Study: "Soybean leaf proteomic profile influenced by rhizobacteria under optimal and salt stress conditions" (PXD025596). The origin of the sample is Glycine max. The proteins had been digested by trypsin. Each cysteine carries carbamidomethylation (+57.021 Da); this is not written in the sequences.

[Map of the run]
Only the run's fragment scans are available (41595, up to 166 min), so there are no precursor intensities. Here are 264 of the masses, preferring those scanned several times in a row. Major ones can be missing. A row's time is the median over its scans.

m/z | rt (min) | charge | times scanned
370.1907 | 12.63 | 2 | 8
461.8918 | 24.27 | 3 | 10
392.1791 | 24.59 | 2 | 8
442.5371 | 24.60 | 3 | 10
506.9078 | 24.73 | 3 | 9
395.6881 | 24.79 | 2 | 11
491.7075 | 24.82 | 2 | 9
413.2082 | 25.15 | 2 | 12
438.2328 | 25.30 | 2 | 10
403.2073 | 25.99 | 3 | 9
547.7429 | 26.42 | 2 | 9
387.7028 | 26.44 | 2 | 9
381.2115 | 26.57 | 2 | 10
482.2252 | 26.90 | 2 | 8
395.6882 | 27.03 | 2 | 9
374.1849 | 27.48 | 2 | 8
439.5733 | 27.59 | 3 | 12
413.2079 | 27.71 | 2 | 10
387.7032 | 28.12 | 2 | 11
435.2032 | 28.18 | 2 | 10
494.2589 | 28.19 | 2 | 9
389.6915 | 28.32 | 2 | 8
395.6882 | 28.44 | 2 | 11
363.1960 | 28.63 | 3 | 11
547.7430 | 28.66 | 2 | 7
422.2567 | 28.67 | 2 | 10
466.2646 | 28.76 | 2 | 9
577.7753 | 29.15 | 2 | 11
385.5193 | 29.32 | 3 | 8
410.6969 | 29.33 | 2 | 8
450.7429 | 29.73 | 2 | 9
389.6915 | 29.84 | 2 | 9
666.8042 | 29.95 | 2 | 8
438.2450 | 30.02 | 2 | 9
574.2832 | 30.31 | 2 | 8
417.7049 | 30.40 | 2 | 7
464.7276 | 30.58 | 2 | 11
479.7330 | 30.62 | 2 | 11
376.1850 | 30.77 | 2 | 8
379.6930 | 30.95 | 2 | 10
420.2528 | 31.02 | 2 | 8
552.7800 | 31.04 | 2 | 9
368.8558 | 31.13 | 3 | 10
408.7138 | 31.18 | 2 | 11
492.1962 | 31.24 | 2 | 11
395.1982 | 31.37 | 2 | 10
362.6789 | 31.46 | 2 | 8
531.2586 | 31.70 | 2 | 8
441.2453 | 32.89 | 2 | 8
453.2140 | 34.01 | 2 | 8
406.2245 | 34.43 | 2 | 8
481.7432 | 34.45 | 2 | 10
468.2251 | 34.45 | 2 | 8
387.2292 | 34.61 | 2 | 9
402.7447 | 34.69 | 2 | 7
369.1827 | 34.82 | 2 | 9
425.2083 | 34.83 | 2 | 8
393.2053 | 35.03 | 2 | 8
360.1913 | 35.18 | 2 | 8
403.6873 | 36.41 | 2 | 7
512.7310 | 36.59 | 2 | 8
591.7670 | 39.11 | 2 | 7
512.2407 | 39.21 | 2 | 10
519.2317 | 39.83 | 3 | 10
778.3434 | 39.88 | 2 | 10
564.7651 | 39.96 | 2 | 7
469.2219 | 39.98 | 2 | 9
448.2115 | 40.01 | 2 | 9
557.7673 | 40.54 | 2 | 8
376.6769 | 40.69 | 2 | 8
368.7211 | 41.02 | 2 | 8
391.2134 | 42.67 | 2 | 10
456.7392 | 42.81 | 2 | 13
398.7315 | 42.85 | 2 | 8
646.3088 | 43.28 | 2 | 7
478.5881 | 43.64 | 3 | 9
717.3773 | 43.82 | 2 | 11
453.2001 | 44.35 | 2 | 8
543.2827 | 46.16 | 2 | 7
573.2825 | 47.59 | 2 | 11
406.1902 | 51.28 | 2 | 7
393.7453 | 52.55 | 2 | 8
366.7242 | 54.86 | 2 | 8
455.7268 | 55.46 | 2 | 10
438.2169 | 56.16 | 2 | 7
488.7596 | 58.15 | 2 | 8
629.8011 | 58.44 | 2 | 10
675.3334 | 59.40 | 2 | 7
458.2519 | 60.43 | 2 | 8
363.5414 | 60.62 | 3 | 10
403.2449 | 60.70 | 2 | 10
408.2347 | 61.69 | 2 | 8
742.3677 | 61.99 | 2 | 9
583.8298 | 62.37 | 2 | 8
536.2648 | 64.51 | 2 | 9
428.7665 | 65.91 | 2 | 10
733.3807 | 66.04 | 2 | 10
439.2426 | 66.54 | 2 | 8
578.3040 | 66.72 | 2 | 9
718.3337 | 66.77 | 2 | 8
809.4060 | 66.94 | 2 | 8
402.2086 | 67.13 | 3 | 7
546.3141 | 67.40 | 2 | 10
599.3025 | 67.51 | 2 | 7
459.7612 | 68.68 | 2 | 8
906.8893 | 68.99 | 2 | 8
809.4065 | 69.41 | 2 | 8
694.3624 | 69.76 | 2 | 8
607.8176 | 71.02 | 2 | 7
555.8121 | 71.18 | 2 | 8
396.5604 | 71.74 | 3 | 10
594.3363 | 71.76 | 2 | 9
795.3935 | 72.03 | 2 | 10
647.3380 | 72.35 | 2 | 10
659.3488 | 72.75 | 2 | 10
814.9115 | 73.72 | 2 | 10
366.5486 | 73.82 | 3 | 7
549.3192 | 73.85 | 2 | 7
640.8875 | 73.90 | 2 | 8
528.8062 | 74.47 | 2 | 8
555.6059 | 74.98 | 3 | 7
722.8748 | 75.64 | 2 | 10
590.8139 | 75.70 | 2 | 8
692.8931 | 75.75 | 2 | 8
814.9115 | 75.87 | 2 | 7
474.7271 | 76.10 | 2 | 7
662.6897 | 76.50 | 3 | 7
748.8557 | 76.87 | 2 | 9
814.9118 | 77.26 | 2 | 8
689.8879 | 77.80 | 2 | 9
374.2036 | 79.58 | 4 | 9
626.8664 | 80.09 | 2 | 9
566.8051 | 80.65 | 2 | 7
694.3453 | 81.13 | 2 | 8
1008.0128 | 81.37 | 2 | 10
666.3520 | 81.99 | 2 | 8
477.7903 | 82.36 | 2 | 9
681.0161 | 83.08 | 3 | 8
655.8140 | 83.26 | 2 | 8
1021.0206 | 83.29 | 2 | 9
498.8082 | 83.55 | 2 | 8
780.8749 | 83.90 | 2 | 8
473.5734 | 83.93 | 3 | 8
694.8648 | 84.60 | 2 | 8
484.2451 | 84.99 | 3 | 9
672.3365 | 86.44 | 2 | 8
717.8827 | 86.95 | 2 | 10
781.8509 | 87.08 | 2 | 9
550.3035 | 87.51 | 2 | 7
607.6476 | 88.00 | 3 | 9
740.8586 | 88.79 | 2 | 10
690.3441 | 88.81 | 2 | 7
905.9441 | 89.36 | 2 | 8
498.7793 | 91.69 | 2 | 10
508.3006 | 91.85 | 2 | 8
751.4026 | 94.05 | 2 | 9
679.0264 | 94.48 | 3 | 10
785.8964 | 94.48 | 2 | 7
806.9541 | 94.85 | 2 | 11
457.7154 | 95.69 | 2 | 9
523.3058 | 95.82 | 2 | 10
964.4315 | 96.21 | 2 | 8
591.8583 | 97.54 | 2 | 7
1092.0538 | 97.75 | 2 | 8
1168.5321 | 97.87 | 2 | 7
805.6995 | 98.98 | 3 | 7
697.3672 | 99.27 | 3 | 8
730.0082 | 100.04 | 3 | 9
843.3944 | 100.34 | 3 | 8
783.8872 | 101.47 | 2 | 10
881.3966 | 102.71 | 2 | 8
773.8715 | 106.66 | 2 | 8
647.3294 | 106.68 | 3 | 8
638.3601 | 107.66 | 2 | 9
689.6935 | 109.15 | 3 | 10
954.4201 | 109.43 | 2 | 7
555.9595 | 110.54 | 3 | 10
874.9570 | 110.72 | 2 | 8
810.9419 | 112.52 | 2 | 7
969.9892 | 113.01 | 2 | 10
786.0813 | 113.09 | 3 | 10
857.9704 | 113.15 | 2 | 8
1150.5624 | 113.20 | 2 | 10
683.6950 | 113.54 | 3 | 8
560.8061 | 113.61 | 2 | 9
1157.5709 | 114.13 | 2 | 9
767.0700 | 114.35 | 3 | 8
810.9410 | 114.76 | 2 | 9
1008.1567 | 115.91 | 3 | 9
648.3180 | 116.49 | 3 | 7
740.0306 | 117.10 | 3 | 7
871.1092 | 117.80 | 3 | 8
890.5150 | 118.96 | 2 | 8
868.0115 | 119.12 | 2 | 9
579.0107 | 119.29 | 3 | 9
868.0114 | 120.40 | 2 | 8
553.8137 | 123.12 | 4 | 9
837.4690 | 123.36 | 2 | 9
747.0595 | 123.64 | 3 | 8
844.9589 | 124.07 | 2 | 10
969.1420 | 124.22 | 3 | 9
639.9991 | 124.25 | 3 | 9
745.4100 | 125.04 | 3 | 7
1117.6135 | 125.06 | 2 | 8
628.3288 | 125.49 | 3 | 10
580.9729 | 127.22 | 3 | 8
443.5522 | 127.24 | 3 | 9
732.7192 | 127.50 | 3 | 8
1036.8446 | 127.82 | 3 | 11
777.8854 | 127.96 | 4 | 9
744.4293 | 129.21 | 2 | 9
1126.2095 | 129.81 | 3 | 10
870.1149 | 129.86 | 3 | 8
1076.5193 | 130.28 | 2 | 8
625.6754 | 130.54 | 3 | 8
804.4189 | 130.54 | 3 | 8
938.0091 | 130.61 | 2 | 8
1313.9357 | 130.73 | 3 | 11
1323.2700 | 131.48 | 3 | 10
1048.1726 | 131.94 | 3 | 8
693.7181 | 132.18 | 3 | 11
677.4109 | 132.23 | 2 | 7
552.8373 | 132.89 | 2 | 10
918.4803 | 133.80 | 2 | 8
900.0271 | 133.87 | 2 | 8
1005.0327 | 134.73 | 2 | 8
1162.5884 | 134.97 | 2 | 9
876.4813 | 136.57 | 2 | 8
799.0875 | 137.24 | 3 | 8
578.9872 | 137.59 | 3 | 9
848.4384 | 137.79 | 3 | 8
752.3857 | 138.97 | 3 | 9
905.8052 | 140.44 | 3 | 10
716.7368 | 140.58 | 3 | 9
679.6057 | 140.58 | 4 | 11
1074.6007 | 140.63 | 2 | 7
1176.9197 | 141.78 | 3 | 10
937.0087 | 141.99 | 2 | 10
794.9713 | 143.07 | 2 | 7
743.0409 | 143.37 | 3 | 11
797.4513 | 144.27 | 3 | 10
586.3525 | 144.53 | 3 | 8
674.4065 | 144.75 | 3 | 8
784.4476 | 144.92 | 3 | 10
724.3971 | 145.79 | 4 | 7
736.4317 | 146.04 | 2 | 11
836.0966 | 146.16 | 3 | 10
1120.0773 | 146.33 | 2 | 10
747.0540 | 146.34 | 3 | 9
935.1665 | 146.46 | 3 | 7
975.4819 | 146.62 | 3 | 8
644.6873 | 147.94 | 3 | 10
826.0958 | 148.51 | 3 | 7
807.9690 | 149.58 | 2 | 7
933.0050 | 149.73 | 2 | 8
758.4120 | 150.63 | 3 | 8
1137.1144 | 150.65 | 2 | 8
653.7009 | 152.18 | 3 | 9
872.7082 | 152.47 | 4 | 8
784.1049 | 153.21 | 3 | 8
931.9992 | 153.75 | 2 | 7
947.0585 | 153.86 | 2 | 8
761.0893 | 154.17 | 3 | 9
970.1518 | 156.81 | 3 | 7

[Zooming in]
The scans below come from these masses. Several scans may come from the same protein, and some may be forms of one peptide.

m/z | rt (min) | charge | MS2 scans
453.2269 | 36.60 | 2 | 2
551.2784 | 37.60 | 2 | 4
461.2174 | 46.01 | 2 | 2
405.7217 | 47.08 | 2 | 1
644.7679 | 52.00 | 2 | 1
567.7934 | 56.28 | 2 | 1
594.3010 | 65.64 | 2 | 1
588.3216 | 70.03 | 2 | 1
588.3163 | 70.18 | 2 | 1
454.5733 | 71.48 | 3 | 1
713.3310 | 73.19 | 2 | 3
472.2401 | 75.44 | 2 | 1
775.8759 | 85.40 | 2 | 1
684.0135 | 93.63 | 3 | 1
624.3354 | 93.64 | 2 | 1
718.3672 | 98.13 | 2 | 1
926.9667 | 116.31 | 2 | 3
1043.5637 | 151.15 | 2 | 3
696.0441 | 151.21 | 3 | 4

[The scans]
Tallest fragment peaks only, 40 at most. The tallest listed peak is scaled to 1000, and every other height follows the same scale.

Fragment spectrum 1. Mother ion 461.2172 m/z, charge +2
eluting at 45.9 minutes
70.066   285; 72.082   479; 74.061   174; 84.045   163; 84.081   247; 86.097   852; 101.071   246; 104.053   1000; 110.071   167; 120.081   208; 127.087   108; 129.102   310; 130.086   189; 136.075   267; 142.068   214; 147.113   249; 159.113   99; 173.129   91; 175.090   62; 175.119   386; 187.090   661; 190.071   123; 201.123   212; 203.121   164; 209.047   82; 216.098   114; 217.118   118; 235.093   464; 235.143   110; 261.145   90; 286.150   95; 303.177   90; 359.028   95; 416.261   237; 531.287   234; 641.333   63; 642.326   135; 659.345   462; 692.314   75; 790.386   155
Peak identities: y1 +R (175.119) | y2 +Q (303.177) | y3 +I (416.261) | y4 +D (531.287) | y5 +Q (659.345) | y6 +M (790.386) | y2-17 (286.150) | y5-18 (641.333) | a2 (235.093) | imm. Q-17 (84.045) | imm. L/I (86.097) | imm. Q (101.071) | imm. M (104.053)
Peptide: MMQDIQR (confidence 99%)
Source protein: STI1 domain-containing protein (LOC100776102, I1J9X8)

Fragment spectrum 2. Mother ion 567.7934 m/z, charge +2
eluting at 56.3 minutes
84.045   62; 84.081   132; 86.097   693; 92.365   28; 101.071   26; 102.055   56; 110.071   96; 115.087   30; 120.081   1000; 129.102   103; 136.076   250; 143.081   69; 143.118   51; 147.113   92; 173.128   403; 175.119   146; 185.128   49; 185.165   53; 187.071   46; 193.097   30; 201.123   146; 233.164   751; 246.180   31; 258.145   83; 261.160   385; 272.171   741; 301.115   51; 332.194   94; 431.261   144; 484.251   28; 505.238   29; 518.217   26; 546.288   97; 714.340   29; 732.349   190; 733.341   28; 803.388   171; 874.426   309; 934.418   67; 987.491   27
Peak identities: y1 +K (147.113) | y2 +V (246.180) | y4 +GQ (431.261) | y5 +D (546.288) | y7 +GE (732.349) | y8 +A (803.388) | y9 +A (874.426) | b2 +FL (261.160) | b3 +A (332.194) | y1-18 (129.102) | y7-18 (714.340) | a2 (233.164) | AA-28 internal (115.087) | AA internal (143.081) | LA internal (185.128) | GE internal (187.071) | DGQ internal (301.115) | imm. E-18 (84.045) | imm. K-17 (84.081) | imm. L/I (86.097) | imm. Q (101.071) | imm. E (102.055) | imm. F (120.081)
Peptide: FLAAGEDGQVK (confidence 99%)
Source protein: CTLH domain-containing protein (LOC100793575, I1NJ39)

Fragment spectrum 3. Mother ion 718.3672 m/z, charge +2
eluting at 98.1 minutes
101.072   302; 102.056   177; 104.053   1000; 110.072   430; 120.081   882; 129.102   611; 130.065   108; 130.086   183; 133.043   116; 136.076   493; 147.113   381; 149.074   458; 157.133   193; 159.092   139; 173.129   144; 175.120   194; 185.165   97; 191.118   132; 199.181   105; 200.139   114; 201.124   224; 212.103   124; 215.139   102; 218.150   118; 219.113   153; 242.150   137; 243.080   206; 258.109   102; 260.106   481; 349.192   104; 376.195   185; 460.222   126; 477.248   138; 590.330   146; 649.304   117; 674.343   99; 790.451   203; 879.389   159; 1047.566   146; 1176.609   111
Peak identities: y1 +K (147.113) | y2 +A (218.150) | y3 +M (349.192) | y4 +Q (477.248) | y5 +I (590.330) | y7 +SL (790.451) | y11 (1176.609) | b2 +MQ (260.106) | y1-18 (129.102) | y1-17 (130.086) | y2-18 (200.139) | y2-17 (201.124) | y4-17 (460.222) | b2-17 (243.080) | imm. Q (101.072) | imm. E (102.056) | imm. M (104.053)
Peptide: MQEGSLSLIQMAK (confidence 99%)
Source protein: Acetyl-coenzyme A carboxylase carboxyl transferase subunit beta, chloroplastic (accD, P49158)

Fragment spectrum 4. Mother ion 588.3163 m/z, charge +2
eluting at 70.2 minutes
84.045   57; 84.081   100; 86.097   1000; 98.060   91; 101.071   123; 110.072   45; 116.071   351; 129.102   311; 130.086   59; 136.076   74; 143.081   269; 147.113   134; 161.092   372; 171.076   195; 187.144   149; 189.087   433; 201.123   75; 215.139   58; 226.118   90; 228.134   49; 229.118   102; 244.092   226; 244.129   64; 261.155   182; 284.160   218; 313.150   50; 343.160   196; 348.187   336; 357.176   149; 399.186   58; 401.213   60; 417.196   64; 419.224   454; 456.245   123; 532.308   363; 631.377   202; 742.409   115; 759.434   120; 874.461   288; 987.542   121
Peak identities: y1 +K (147.113) | y2 +N (261.155) | y3 +S (348.187) | y4 +A (419.224) | y5 +I (532.308) | y6 +V (631.377) | y7 +Q (759.434) | y8 +D (874.461) | y9 +L (987.542) | b2 +ST (189.087) | b4 +LD (417.196) | y1-18 (129.102) | y1-17 (130.086) | y2-17 (244.129) | y4-18 (401.213) | y7-17 (742.409) | b2-18 (171.076) | b3-18 (284.160) | b4-18 (399.186) | a2 (161.092) | TL-28 internal (187.144) | LD-28 internal (201.123) | TL internal (215.139) | QV internal (228.134) | LD internal (229.118) | DQ internal (244.092) | DQV internal (343.160) | LDQ internal (357.176) | LDQV internal (456.245) | imm. Q-17 (84.045) | imm. K-17 (84.081) | imm. L/I (86.097) | imm. Q (101.071)
Peptide: STLDQVIASNK (confidence 99%)
Source protein: Glutaredoxin domain-containing protein (LOC100305724, C6SWD5)

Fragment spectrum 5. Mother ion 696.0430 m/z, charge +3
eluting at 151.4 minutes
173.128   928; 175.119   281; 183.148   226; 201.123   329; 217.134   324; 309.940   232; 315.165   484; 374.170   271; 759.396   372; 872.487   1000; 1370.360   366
Peak identities: y1 +R (175.119) | y6 (759.396) | y7 +L (872.487) | b2 +SL (201.123) | b3 +N (315.165) | a2 (173.128) | PFE internal (374.170)
Peptide: SLNVPFETINVLENDLLR (confidence 90%)
Source protein: Glutaredoxin domain-containing protein (LOC100305724, C6SWD5)

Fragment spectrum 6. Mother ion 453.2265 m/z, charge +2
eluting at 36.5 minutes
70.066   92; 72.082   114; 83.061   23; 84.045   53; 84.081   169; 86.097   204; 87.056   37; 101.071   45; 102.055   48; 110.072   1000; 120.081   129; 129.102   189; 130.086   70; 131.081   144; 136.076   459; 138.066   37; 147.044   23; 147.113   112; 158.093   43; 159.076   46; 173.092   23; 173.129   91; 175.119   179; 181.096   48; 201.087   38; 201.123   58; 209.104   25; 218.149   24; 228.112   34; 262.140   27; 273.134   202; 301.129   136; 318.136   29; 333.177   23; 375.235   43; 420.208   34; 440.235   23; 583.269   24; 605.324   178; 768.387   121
Peak identities: y1 +R (175.119) | y3 +SI (375.235) | y5 +TE (605.324) | y6 +Y (768.387) | b2 +HY (301.129) | y1-17 (158.093) | a2 (273.134) | SI-28 internal (173.129) | SI internal (201.123) | imm. E-18 (84.045) | imm. L/I (86.097) | imm. E (102.055) | imm. H (110.072) | imm. Y (136.076)
Peptide: HYTESIR (confidence 95%)
Source protein: STI1 domain-containing protein (LOC100776102, I1J9X8)

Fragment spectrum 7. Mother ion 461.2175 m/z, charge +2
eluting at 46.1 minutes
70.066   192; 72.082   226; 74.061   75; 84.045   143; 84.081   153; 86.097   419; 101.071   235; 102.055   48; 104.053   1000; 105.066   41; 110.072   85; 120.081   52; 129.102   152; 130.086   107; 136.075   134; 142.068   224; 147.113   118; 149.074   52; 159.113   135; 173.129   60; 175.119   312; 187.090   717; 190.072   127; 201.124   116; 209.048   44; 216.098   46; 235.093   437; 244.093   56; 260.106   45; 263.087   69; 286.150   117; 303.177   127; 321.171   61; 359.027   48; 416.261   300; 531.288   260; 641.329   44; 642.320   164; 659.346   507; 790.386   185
Same precursor as scan 1 and at about the same time. Shared peaks include that scan's y1, y2, y3, y4, y5 and y6.
Peak identities: y1 +R (175.119) | y2 +Q (303.177) | y3 +I (416.261) | y4 +D (531.288) | y5 +Q (659.346) | y6 +M (790.386) | b2 +MM (263.087) | y2-17 (286.150) | y5-17 (642.320) | y5-18^2 (321.171) | a2 (235.093) | QD-28 internal (216.098) | QD internal (244.093) | MQ internal (260.106) | imm. Q-17 (84.045) | imm. L/I (86.097) | imm. Q (101.071) | imm. M (104.053)
Peptide: MMQDIQR (confidence 99%)
Source protein: STI1 domain-containing protein (LOC100776102, I1J9X8)

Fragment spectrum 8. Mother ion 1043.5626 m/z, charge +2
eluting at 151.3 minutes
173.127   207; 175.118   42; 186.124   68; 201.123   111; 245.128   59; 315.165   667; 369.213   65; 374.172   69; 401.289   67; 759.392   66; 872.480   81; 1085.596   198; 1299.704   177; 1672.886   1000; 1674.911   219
The same neutral mass as scan 5, in a different charge state and at about the same time. Recurring here: that scan's b2, b3, y1, y6 and y7.
Peak identities: y1 +R (175.118) | y3 +LL (401.289) | y6 +END (759.392) | y7 +L (872.480) | y9 +NV (1085.596) | y11 +TI (1299.704) | y14 +PFE (1672.886) | b2 +SL (201.123) | b3 +N (315.165) | a2 (173.127) | PF internal (245.128) | PFE internal (374.172)
Peptide: SLNVPFETINVLENDLLR (confidence 99%)
Source protein: Glutaredoxin domain-containing protein (LOC100305724, C6SWD5)

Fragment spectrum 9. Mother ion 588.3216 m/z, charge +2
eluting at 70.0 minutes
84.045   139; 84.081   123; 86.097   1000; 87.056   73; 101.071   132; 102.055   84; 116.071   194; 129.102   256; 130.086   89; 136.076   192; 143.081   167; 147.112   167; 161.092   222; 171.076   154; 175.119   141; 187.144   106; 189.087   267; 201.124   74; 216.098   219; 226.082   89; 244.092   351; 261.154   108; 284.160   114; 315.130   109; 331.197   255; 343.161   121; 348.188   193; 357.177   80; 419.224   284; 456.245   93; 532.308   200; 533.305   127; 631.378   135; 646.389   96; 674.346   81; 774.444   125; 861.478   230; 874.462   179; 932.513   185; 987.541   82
Same precursor as scan 4 and at about the same time. Recurring here: that scan's y1, y2, y3, y4, y5, y6, y8 and y9.
Peak identities: y1 +K (147.112) | y2 +N (261.154) | y3 +S (348.188) | y4 +A (419.224) | y5 +I (532.308) | y6 +V (631.378) | y8 +DQ (874.462) | y9 +L (987.541) | b2 +ST (189.087) | y1-18 (129.102) | y1-17 (130.086) | b2-18 (171.076) | b3-18 (284.160) | a2 (161.092) | DQ-28 internal (216.098) | DQ internal (244.092) | DQV internal (343.161) | LDQ internal (357.177) | LDQV internal (456.245) | imm. Q-17 (84.045) | imm. K-17 (84.081) | imm. L/I (86.097) | imm. N (87.056) | imm. Q (101.071)
Peptide: STLDQVIASNK (confidence 99%)
Source protein: Glutaredoxin domain-containing protein (LOC100305724, C6SWD5)

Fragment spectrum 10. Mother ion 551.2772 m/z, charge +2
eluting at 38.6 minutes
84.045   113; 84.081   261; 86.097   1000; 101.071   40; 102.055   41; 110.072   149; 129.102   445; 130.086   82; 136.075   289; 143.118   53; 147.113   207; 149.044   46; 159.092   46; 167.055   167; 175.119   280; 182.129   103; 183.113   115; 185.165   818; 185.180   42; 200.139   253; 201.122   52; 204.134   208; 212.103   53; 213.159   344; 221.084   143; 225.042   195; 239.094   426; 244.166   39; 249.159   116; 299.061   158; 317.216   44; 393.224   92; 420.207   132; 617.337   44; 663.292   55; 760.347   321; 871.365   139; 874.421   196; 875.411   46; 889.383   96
Peak identities: y1 +K (147.113) | y2 +G (204.134) | y4 +SE (420.207) | y6 +NE (663.292) | y7 +P (760.347) | y8 +E (889.383) | b2 +VI (213.159) | y1-18 (129.102) | y1-17 (130.086) | a2 (185.165) | PN internal (212.103) | imm. E-18 (84.045) | imm. K-17 (84.081) | imm. L/I (86.097) | imm. E (102.055)
Peptide: VIEPNESEGK (confidence 99%)
Source protein: CTLH domain-containing protein (LOC100793575, I1NJ39)

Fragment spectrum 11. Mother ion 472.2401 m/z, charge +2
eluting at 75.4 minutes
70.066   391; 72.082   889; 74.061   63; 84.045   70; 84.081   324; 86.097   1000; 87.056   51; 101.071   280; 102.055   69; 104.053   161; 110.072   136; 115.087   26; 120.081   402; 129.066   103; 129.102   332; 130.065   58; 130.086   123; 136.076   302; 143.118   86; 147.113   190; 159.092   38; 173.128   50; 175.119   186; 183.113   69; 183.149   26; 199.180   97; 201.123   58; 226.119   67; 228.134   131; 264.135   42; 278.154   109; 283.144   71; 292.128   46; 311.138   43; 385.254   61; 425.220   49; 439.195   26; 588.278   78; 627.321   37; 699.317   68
Peak identities: y1 +K (147.113) | y2 +M (278.154) | y3 +F (425.220) | y4 +Y (588.278) | b2 +GA (129.066) | b3 +V (228.134) | y1-18 (129.102) | y1-17 (130.086) | y5-17 (699.317) | a2 (101.071) | QY-28 internal (264.135) | YF-28 internal (283.144) | QY internal (292.128) | YF internal (311.138) | QYF internal (439.195) | imm. V (72.082) | imm. Q-17 (84.045) | imm. K-17 (84.081) | imm. M (104.053) | imm. F (120.081) | imm. Y (136.076)
Peptide: GAVQYFMK (confidence 99%)
Source protein: STI1 domain-containing protein (LOC100776102, I1J9X8)

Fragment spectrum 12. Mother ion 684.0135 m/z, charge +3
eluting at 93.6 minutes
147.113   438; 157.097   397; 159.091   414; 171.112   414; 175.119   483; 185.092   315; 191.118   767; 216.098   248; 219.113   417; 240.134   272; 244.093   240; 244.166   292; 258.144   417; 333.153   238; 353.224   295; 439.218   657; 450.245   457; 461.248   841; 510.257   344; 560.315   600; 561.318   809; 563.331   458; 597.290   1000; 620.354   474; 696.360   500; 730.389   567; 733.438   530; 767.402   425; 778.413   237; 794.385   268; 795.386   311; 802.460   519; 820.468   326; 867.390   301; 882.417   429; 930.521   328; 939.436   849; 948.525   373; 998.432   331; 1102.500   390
Peak identities: y1 +K (147.113) | y3 +YE (439.218) | y4 +A (510.257) | y5 +S (597.290) | y6 +V (696.360) | y7 +A (767.402) | y8 +D (882.417) | y9 +G (939.436) | y10 +Y (1102.500) | b2 +LG (171.112) | b5 +AAH (450.245) | b6 +L (563.331) | b7 +G (620.354) | b8 +L (733.438) | b9 +S (820.468) | b10 +Q (948.525) | y2-18 (258.144) | b9-18 (802.460) | b10-18 (930.521) | SQ internal (216.098) | GDA internal (244.093)
Peptide: LGAAHLGLSQYGDAVSAYEK (confidence 99%)
Source protein: a variant or close relative of STI1 domain-containing protein (LOC100776102, I1J9X8)
Likely co-fragmented peptide: AFNPTQAEETYSM[Oxidation]VTANR [z=3] - y1 (175.119) | b2 (219.113) | b3 (333.153) | y4 (461.248) | y5 (560.315) | y7 (794.385)

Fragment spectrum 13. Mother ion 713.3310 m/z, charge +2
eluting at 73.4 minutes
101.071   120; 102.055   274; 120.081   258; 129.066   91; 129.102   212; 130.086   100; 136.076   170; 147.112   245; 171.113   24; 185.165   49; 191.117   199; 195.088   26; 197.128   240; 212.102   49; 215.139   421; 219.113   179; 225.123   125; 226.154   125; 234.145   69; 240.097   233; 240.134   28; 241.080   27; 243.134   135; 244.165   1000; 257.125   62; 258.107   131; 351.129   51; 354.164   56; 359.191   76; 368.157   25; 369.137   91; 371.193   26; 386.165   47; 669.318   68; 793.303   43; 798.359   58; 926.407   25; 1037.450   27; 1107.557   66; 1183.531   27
Peak identities: y1 +K (147.112) | y2 +P (244.165) | y3 +D (359.191) | y5 +YF (669.318) | y6 +E (798.359) | y7 +Q (926.407) | y9 +EQ (1183.531) | b2 +EL (243.134) | y1-18 (129.102) | y1-17 (130.086) | y2-18 (226.154) | y8-17 (1037.450) | b2-18 (225.123) | b3-18 (354.164) | a1 (102.055) | a2 (215.139) | EQ-18 internal (240.097) | QQ internal (257.125) | EQ internal (258.107) | EQQ-18 internal (368.157) | LEQ internal (371.193) | EQQ internal (386.165) | imm. Q (101.071) | imm. F (120.081) | imm. Y (136.076)
Peptide: ELEQQEYFDPK (confidence 99%)
Source protein: STI1 domain-containing protein (LOC100776102, I1J9X8)

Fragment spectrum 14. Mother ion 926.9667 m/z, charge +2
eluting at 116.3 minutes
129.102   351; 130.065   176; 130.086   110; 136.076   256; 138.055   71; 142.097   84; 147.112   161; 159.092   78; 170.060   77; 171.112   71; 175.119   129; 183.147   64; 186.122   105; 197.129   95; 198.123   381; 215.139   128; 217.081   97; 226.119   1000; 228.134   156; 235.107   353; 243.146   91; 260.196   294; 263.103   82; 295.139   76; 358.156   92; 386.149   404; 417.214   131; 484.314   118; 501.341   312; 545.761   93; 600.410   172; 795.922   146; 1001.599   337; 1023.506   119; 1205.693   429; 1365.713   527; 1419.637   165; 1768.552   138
Peak identities: y1 +K (147.112) | y2 +L (260.196) | y4 +QI (501.341) | y5 +V (600.410) | y9 (1001.599) | y11 +GF (1205.693) | y12 +C (1365.713) | y14^2 +PQ (795.922) | b2 +DF (263.103) | y1-18 (129.102) | y1-17 (130.086) | y4-17 (484.314) | a2 (235.107) | PQC internal (386.149)
Peptide: DFPQCGFSNTVVQILK (confidence 99%)
Source protein: Glutaredoxin domain-containing protein (LOC100305724, C6SWD5)

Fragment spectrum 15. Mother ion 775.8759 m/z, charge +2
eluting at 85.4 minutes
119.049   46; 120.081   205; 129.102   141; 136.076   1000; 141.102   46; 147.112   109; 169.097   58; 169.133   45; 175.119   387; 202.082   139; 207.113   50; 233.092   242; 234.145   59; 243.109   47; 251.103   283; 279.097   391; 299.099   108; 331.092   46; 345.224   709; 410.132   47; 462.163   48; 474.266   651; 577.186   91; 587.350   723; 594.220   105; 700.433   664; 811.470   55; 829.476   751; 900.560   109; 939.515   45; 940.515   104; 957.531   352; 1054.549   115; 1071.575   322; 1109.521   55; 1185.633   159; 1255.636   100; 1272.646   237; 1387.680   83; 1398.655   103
Peak identities: y1 +R (175.119) | y3 +GI (345.224) | y4 +E (474.266) | y5 +L (587.350) | y6 +L (700.433) | y7 +E (829.476) | y8 +Q (957.531) | y9 +N (1071.575) | y10 +N (1185.633) | y11 +S (1272.646) | y12 +D (1387.680) | b2 +YD (279.097) | b5 +SNN (594.220) | y7-18 (811.470) | y8-18 (939.515) | y8-17 (940.515) | y9-17 (1054.549) | y11-17 (1255.636) | b4-18 (462.163) | b5-17 (577.186) | a2 (251.103) | SN internal (202.082) | NQ internal (243.109) | imm. Y (136.076)
Peptide: YDSNNQELLEGIR (confidence 99%)
Source protein: STI1 domain-containing protein (LOC100776102, I1J9X8)

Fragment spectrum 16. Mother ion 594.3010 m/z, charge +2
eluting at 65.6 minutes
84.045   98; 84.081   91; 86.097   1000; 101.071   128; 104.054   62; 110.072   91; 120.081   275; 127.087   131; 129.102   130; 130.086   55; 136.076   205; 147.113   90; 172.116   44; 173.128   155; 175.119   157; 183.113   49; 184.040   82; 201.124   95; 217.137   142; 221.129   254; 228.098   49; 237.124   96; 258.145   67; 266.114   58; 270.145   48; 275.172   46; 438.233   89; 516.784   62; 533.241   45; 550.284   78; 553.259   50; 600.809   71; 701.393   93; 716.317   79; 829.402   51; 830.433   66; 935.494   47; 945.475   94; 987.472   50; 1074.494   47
Peak identities: y1 +K (147.113) | y2 +Q (275.172) | y3 +Y (438.233) | y4 +D (553.259) | y5 +Y (716.317) | y6 +L (829.402) | y8 +SA (987.472) | y9 +S (1074.494) | b2 +IS (201.124) | y1-18 (129.102) | y1-17 (130.086) | y2-17 (258.145) | b2-18 (183.113) | b3-18 (270.145) | a2 (173.128) | imm. Q-17 (84.045) | imm. K-17 (84.081) | imm. L/I (86.097) | imm. Q (101.071) | imm. Y (136.076)
Peptide: ISSALYDYQK (confidence 99%)
Source protein: Acetyl-coenzyme A carboxylase carboxyl transferase subunit beta, chloroplastic (accD, P49158)

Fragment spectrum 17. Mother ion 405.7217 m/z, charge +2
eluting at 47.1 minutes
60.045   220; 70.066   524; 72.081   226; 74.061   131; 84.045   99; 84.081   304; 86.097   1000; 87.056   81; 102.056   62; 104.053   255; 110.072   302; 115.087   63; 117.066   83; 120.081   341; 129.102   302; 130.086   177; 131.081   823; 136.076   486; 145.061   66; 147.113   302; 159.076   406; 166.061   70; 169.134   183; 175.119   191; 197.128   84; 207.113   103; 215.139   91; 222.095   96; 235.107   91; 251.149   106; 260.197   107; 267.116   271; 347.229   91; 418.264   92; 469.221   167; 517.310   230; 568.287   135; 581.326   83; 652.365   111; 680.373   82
Peak identities: y1 +K (147.113) | y2 +L (260.197) | y3 +S (347.229) | y4 +A (418.264) | y5 +Y (581.326) | y6 +A (652.365) | b2 +SA (159.076) | y1-18 (129.102) | y1-17 (130.086) | a1 (60.045) | a2 (131.081) | AY-28 internal (207.113) | AY internal (235.107) | imm. K-17 (84.081) | imm. L/I (86.097) | imm. Y (136.076)
Peptide: SAAYASLK (confidence 95%)
Source protein: STI1 domain-containing protein (LOC100776102, I1J9X8)

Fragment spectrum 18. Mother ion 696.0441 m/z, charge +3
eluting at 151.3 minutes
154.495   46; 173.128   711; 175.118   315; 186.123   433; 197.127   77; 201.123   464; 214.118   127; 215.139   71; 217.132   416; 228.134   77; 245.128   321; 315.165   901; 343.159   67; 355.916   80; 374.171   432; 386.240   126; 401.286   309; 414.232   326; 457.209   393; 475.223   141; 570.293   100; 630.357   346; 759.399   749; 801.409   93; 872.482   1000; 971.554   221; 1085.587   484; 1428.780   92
Same neutral mass as scan 8, in a different charge state and at about the same time. The peaks in common include that scan's b2, b3, y1, y3, y6, y7 and y9.
Peak identities: y1 +R (175.118) | y3 +LL (401.286) | y5 +ND (630.357) | y6 +E (759.399) | y7 +L (872.482) | y8 +V (971.554) | y9 +N (1085.587) | y12 +ETI (1428.780) | b2 +SL (201.123) | b3 +N (315.165) | b4 +V (414.232) | a2 (173.128) | a4 (386.240) | NV-28 internal (186.123) | VP internal (197.127) | NV internal (214.118) | TI internal (215.139) | PF-28 internal (217.132) | LN internal (228.134) | PF internal (245.128) | NDL internal (343.159) | PFE internal (374.171)
Peptide: SLNVPFETINVLENDLLR (confidence 99%)
Source protein: Glutaredoxin domain-containing protein (LOC100305724, C6SWD5)

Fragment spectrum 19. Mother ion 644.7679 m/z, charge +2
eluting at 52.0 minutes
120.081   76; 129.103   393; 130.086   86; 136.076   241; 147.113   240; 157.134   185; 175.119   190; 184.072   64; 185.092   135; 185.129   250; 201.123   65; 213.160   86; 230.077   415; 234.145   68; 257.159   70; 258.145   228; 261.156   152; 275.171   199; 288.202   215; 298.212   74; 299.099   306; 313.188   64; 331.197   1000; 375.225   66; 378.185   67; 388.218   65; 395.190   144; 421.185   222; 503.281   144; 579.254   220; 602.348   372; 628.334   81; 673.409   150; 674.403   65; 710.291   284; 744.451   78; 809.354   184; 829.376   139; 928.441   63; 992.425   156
Peak identities: y1 +K (147.113) | y3 +GG (261.156) | y4 +C (421.185) | y6 +SA (579.254) | y8 +VM (809.354) | b2 +ND (230.077) | y1-18 (129.103) | y1-17 (130.086) | b3-18 (299.099) | imm. Y (136.076)
Peptide: NDSYVMSACGGK (confidence 99%)
Source protein: CTLH domain-containing protein (LOC100793575, I1NJ39)

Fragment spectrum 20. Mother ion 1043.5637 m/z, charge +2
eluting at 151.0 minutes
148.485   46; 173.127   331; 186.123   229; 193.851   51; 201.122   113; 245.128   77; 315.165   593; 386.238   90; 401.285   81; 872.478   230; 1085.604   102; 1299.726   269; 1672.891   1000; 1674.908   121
Same precursor as scan 8 and at about the same time. Recurring here: that scan's b2, b3, y3, y7, y9, y11 and y14.
Peak identities: y3 +LLR (401.285) | y7 (872.478) | y9 +NV (1085.604) | y11 +TI (1299.726) | y14 +PFE (1672.891) | b2 +SL (201.122) | b3 +N (315.165) | a2 (173.127) | PF internal (245.128)
Peptide: SLNVPFETINVLENDLLR (confidence 90%)
Source protein: Glutaredoxin domain-containing protein (LOC100305724, C6SWD5)

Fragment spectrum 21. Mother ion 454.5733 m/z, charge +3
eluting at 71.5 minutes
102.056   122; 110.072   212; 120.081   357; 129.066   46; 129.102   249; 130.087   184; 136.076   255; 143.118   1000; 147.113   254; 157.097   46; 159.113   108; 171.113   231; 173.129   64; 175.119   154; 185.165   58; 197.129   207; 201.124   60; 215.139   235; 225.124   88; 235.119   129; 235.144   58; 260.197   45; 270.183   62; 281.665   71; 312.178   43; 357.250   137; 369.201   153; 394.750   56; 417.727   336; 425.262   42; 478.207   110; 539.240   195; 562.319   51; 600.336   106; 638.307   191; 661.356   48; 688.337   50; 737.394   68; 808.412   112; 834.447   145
Peak identities: y1 +K (147.113) | y2 +L (260.197) | y3 +P (357.250) | y5 +NE (600.336) | y6 +H (737.394) | y6^2 (369.201) | y7 +P (834.447) | y7^2 (417.727) | b2 +GL (171.113) | y1-18 (129.102) | y1-17 (130.087) | a2 (143.118) | PH internal (235.119) | PHNE internal (478.207) | PHNEPL internal (688.337) | imm. E (102.056) | imm. H (110.072)
Peptide: GLEIDPHNEPLK (confidence 99%)
Source protein: STI1 domain-containing protein (LOC100776102, I1J9X8)

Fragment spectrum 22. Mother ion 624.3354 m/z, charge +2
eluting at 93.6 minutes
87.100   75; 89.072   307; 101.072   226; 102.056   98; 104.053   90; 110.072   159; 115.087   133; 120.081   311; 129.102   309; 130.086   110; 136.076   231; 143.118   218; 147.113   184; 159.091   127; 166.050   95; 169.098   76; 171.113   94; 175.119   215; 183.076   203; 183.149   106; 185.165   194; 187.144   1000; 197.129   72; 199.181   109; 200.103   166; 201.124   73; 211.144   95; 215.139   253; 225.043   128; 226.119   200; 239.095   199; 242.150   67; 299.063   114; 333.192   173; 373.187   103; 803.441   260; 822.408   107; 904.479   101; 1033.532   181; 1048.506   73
Peak identities: y1 +R (175.119) | y7 (803.441) | y9 +ET (1033.532) | b2 +TI (215.139) | b2-18 (197.129) | a2 (187.144) | imm. E (102.056) | imm. F (120.081)
Peptide: TIETPAFEALR (confidence 90%)
Source protein: CTLH domain-containing protein (LOC100793575, I1NJ39)

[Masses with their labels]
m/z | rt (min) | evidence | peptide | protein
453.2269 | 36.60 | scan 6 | HYTESIR | STI1 domain-containing protein (I1J9X8)
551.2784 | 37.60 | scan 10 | VIEPNESEGK | CTLH domain-containing protein (I1NJ39)
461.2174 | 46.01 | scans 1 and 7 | MMQDIQR | STI1 domain-containing protein (I1J9X8)
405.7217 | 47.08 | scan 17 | SAAYASLK | STI1 domain-containing protein (I1J9X8)
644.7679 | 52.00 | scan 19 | NDSYVMSACGGK | CTLH domain-containing protein (I1NJ39)
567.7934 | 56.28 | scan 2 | FLAAGEDGQVK | CTLH domain-containing protein (I1NJ39)
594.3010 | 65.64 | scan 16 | ISSALYDYQK | accD
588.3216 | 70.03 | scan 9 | STLDQVIASNK | Glutaredoxin domain-containing protein (C6SWD5)
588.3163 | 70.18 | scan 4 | STLDQVIASNK | Glutaredoxin domain-containing protein (C6SWD5)
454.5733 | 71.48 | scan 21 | GLEIDPHNEPLK | STI1 domain-containing protein (I1J9X8)
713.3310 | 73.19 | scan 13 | ELEQQEYFDPK | STI1 domain-containing protein (I1J9X8)
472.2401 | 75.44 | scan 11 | GAVQYFMK | STI1 domain-containing protein (I1J9X8)
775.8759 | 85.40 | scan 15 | YDSNNQELLEGIR | STI1 domain-containing protein (I1J9X8)
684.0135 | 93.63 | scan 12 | LGAAHLGLSQYGDAVSAYEK | a variant or close relative of STI1 domain-containing protein (I1J9X8)
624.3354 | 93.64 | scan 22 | TIETPAFEALR | CTLH domain-containing protein (I1NJ39)
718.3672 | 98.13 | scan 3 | MQEGSLSLIQMAK | accD
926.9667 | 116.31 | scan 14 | DFPQCGFSNTVVQILK | Glutaredoxin domain-containing protein (C6SWD5)
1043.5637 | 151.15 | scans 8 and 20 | SLNVPFETINVLENDLLR | Glutaredoxin domain-containing protein (C6SWD5)
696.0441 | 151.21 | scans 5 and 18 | SLNVPFETINVLENDLLR | Glutaredoxin domain-containing protein (C6SWD5)

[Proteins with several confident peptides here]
- Scans 1, 6, 7, 11, 12, 13, 15, 17 and 21: 8 peptides of STI1 domain-containing protein (LOC100776102, I1J9X8) or of its close relatives.
- Scans 2, 10, 19 and 22: 4 peptides of CTLH domain-containing protein (LOC100793575, I1NJ39). These scans cover residues 602-612, 669-679, 843-854 and 1089-1098 of its 1130 residues.
- Scans 3 and 16: 2 peptides of Acetyl-coenzyme A carboxylase carboxyl transferase subunit beta, chloroplastic (accD, P49158). These scans cover residues 310-332 of its 432 residues.
- Scans 4, 5, 8, 9, 14, 18 and 20: 3 peptides of Glutaredoxin domain-containing protein (LOC100305724, C6SWD5). These scans cover residues 77-87 and 97-130 of its 177 residues.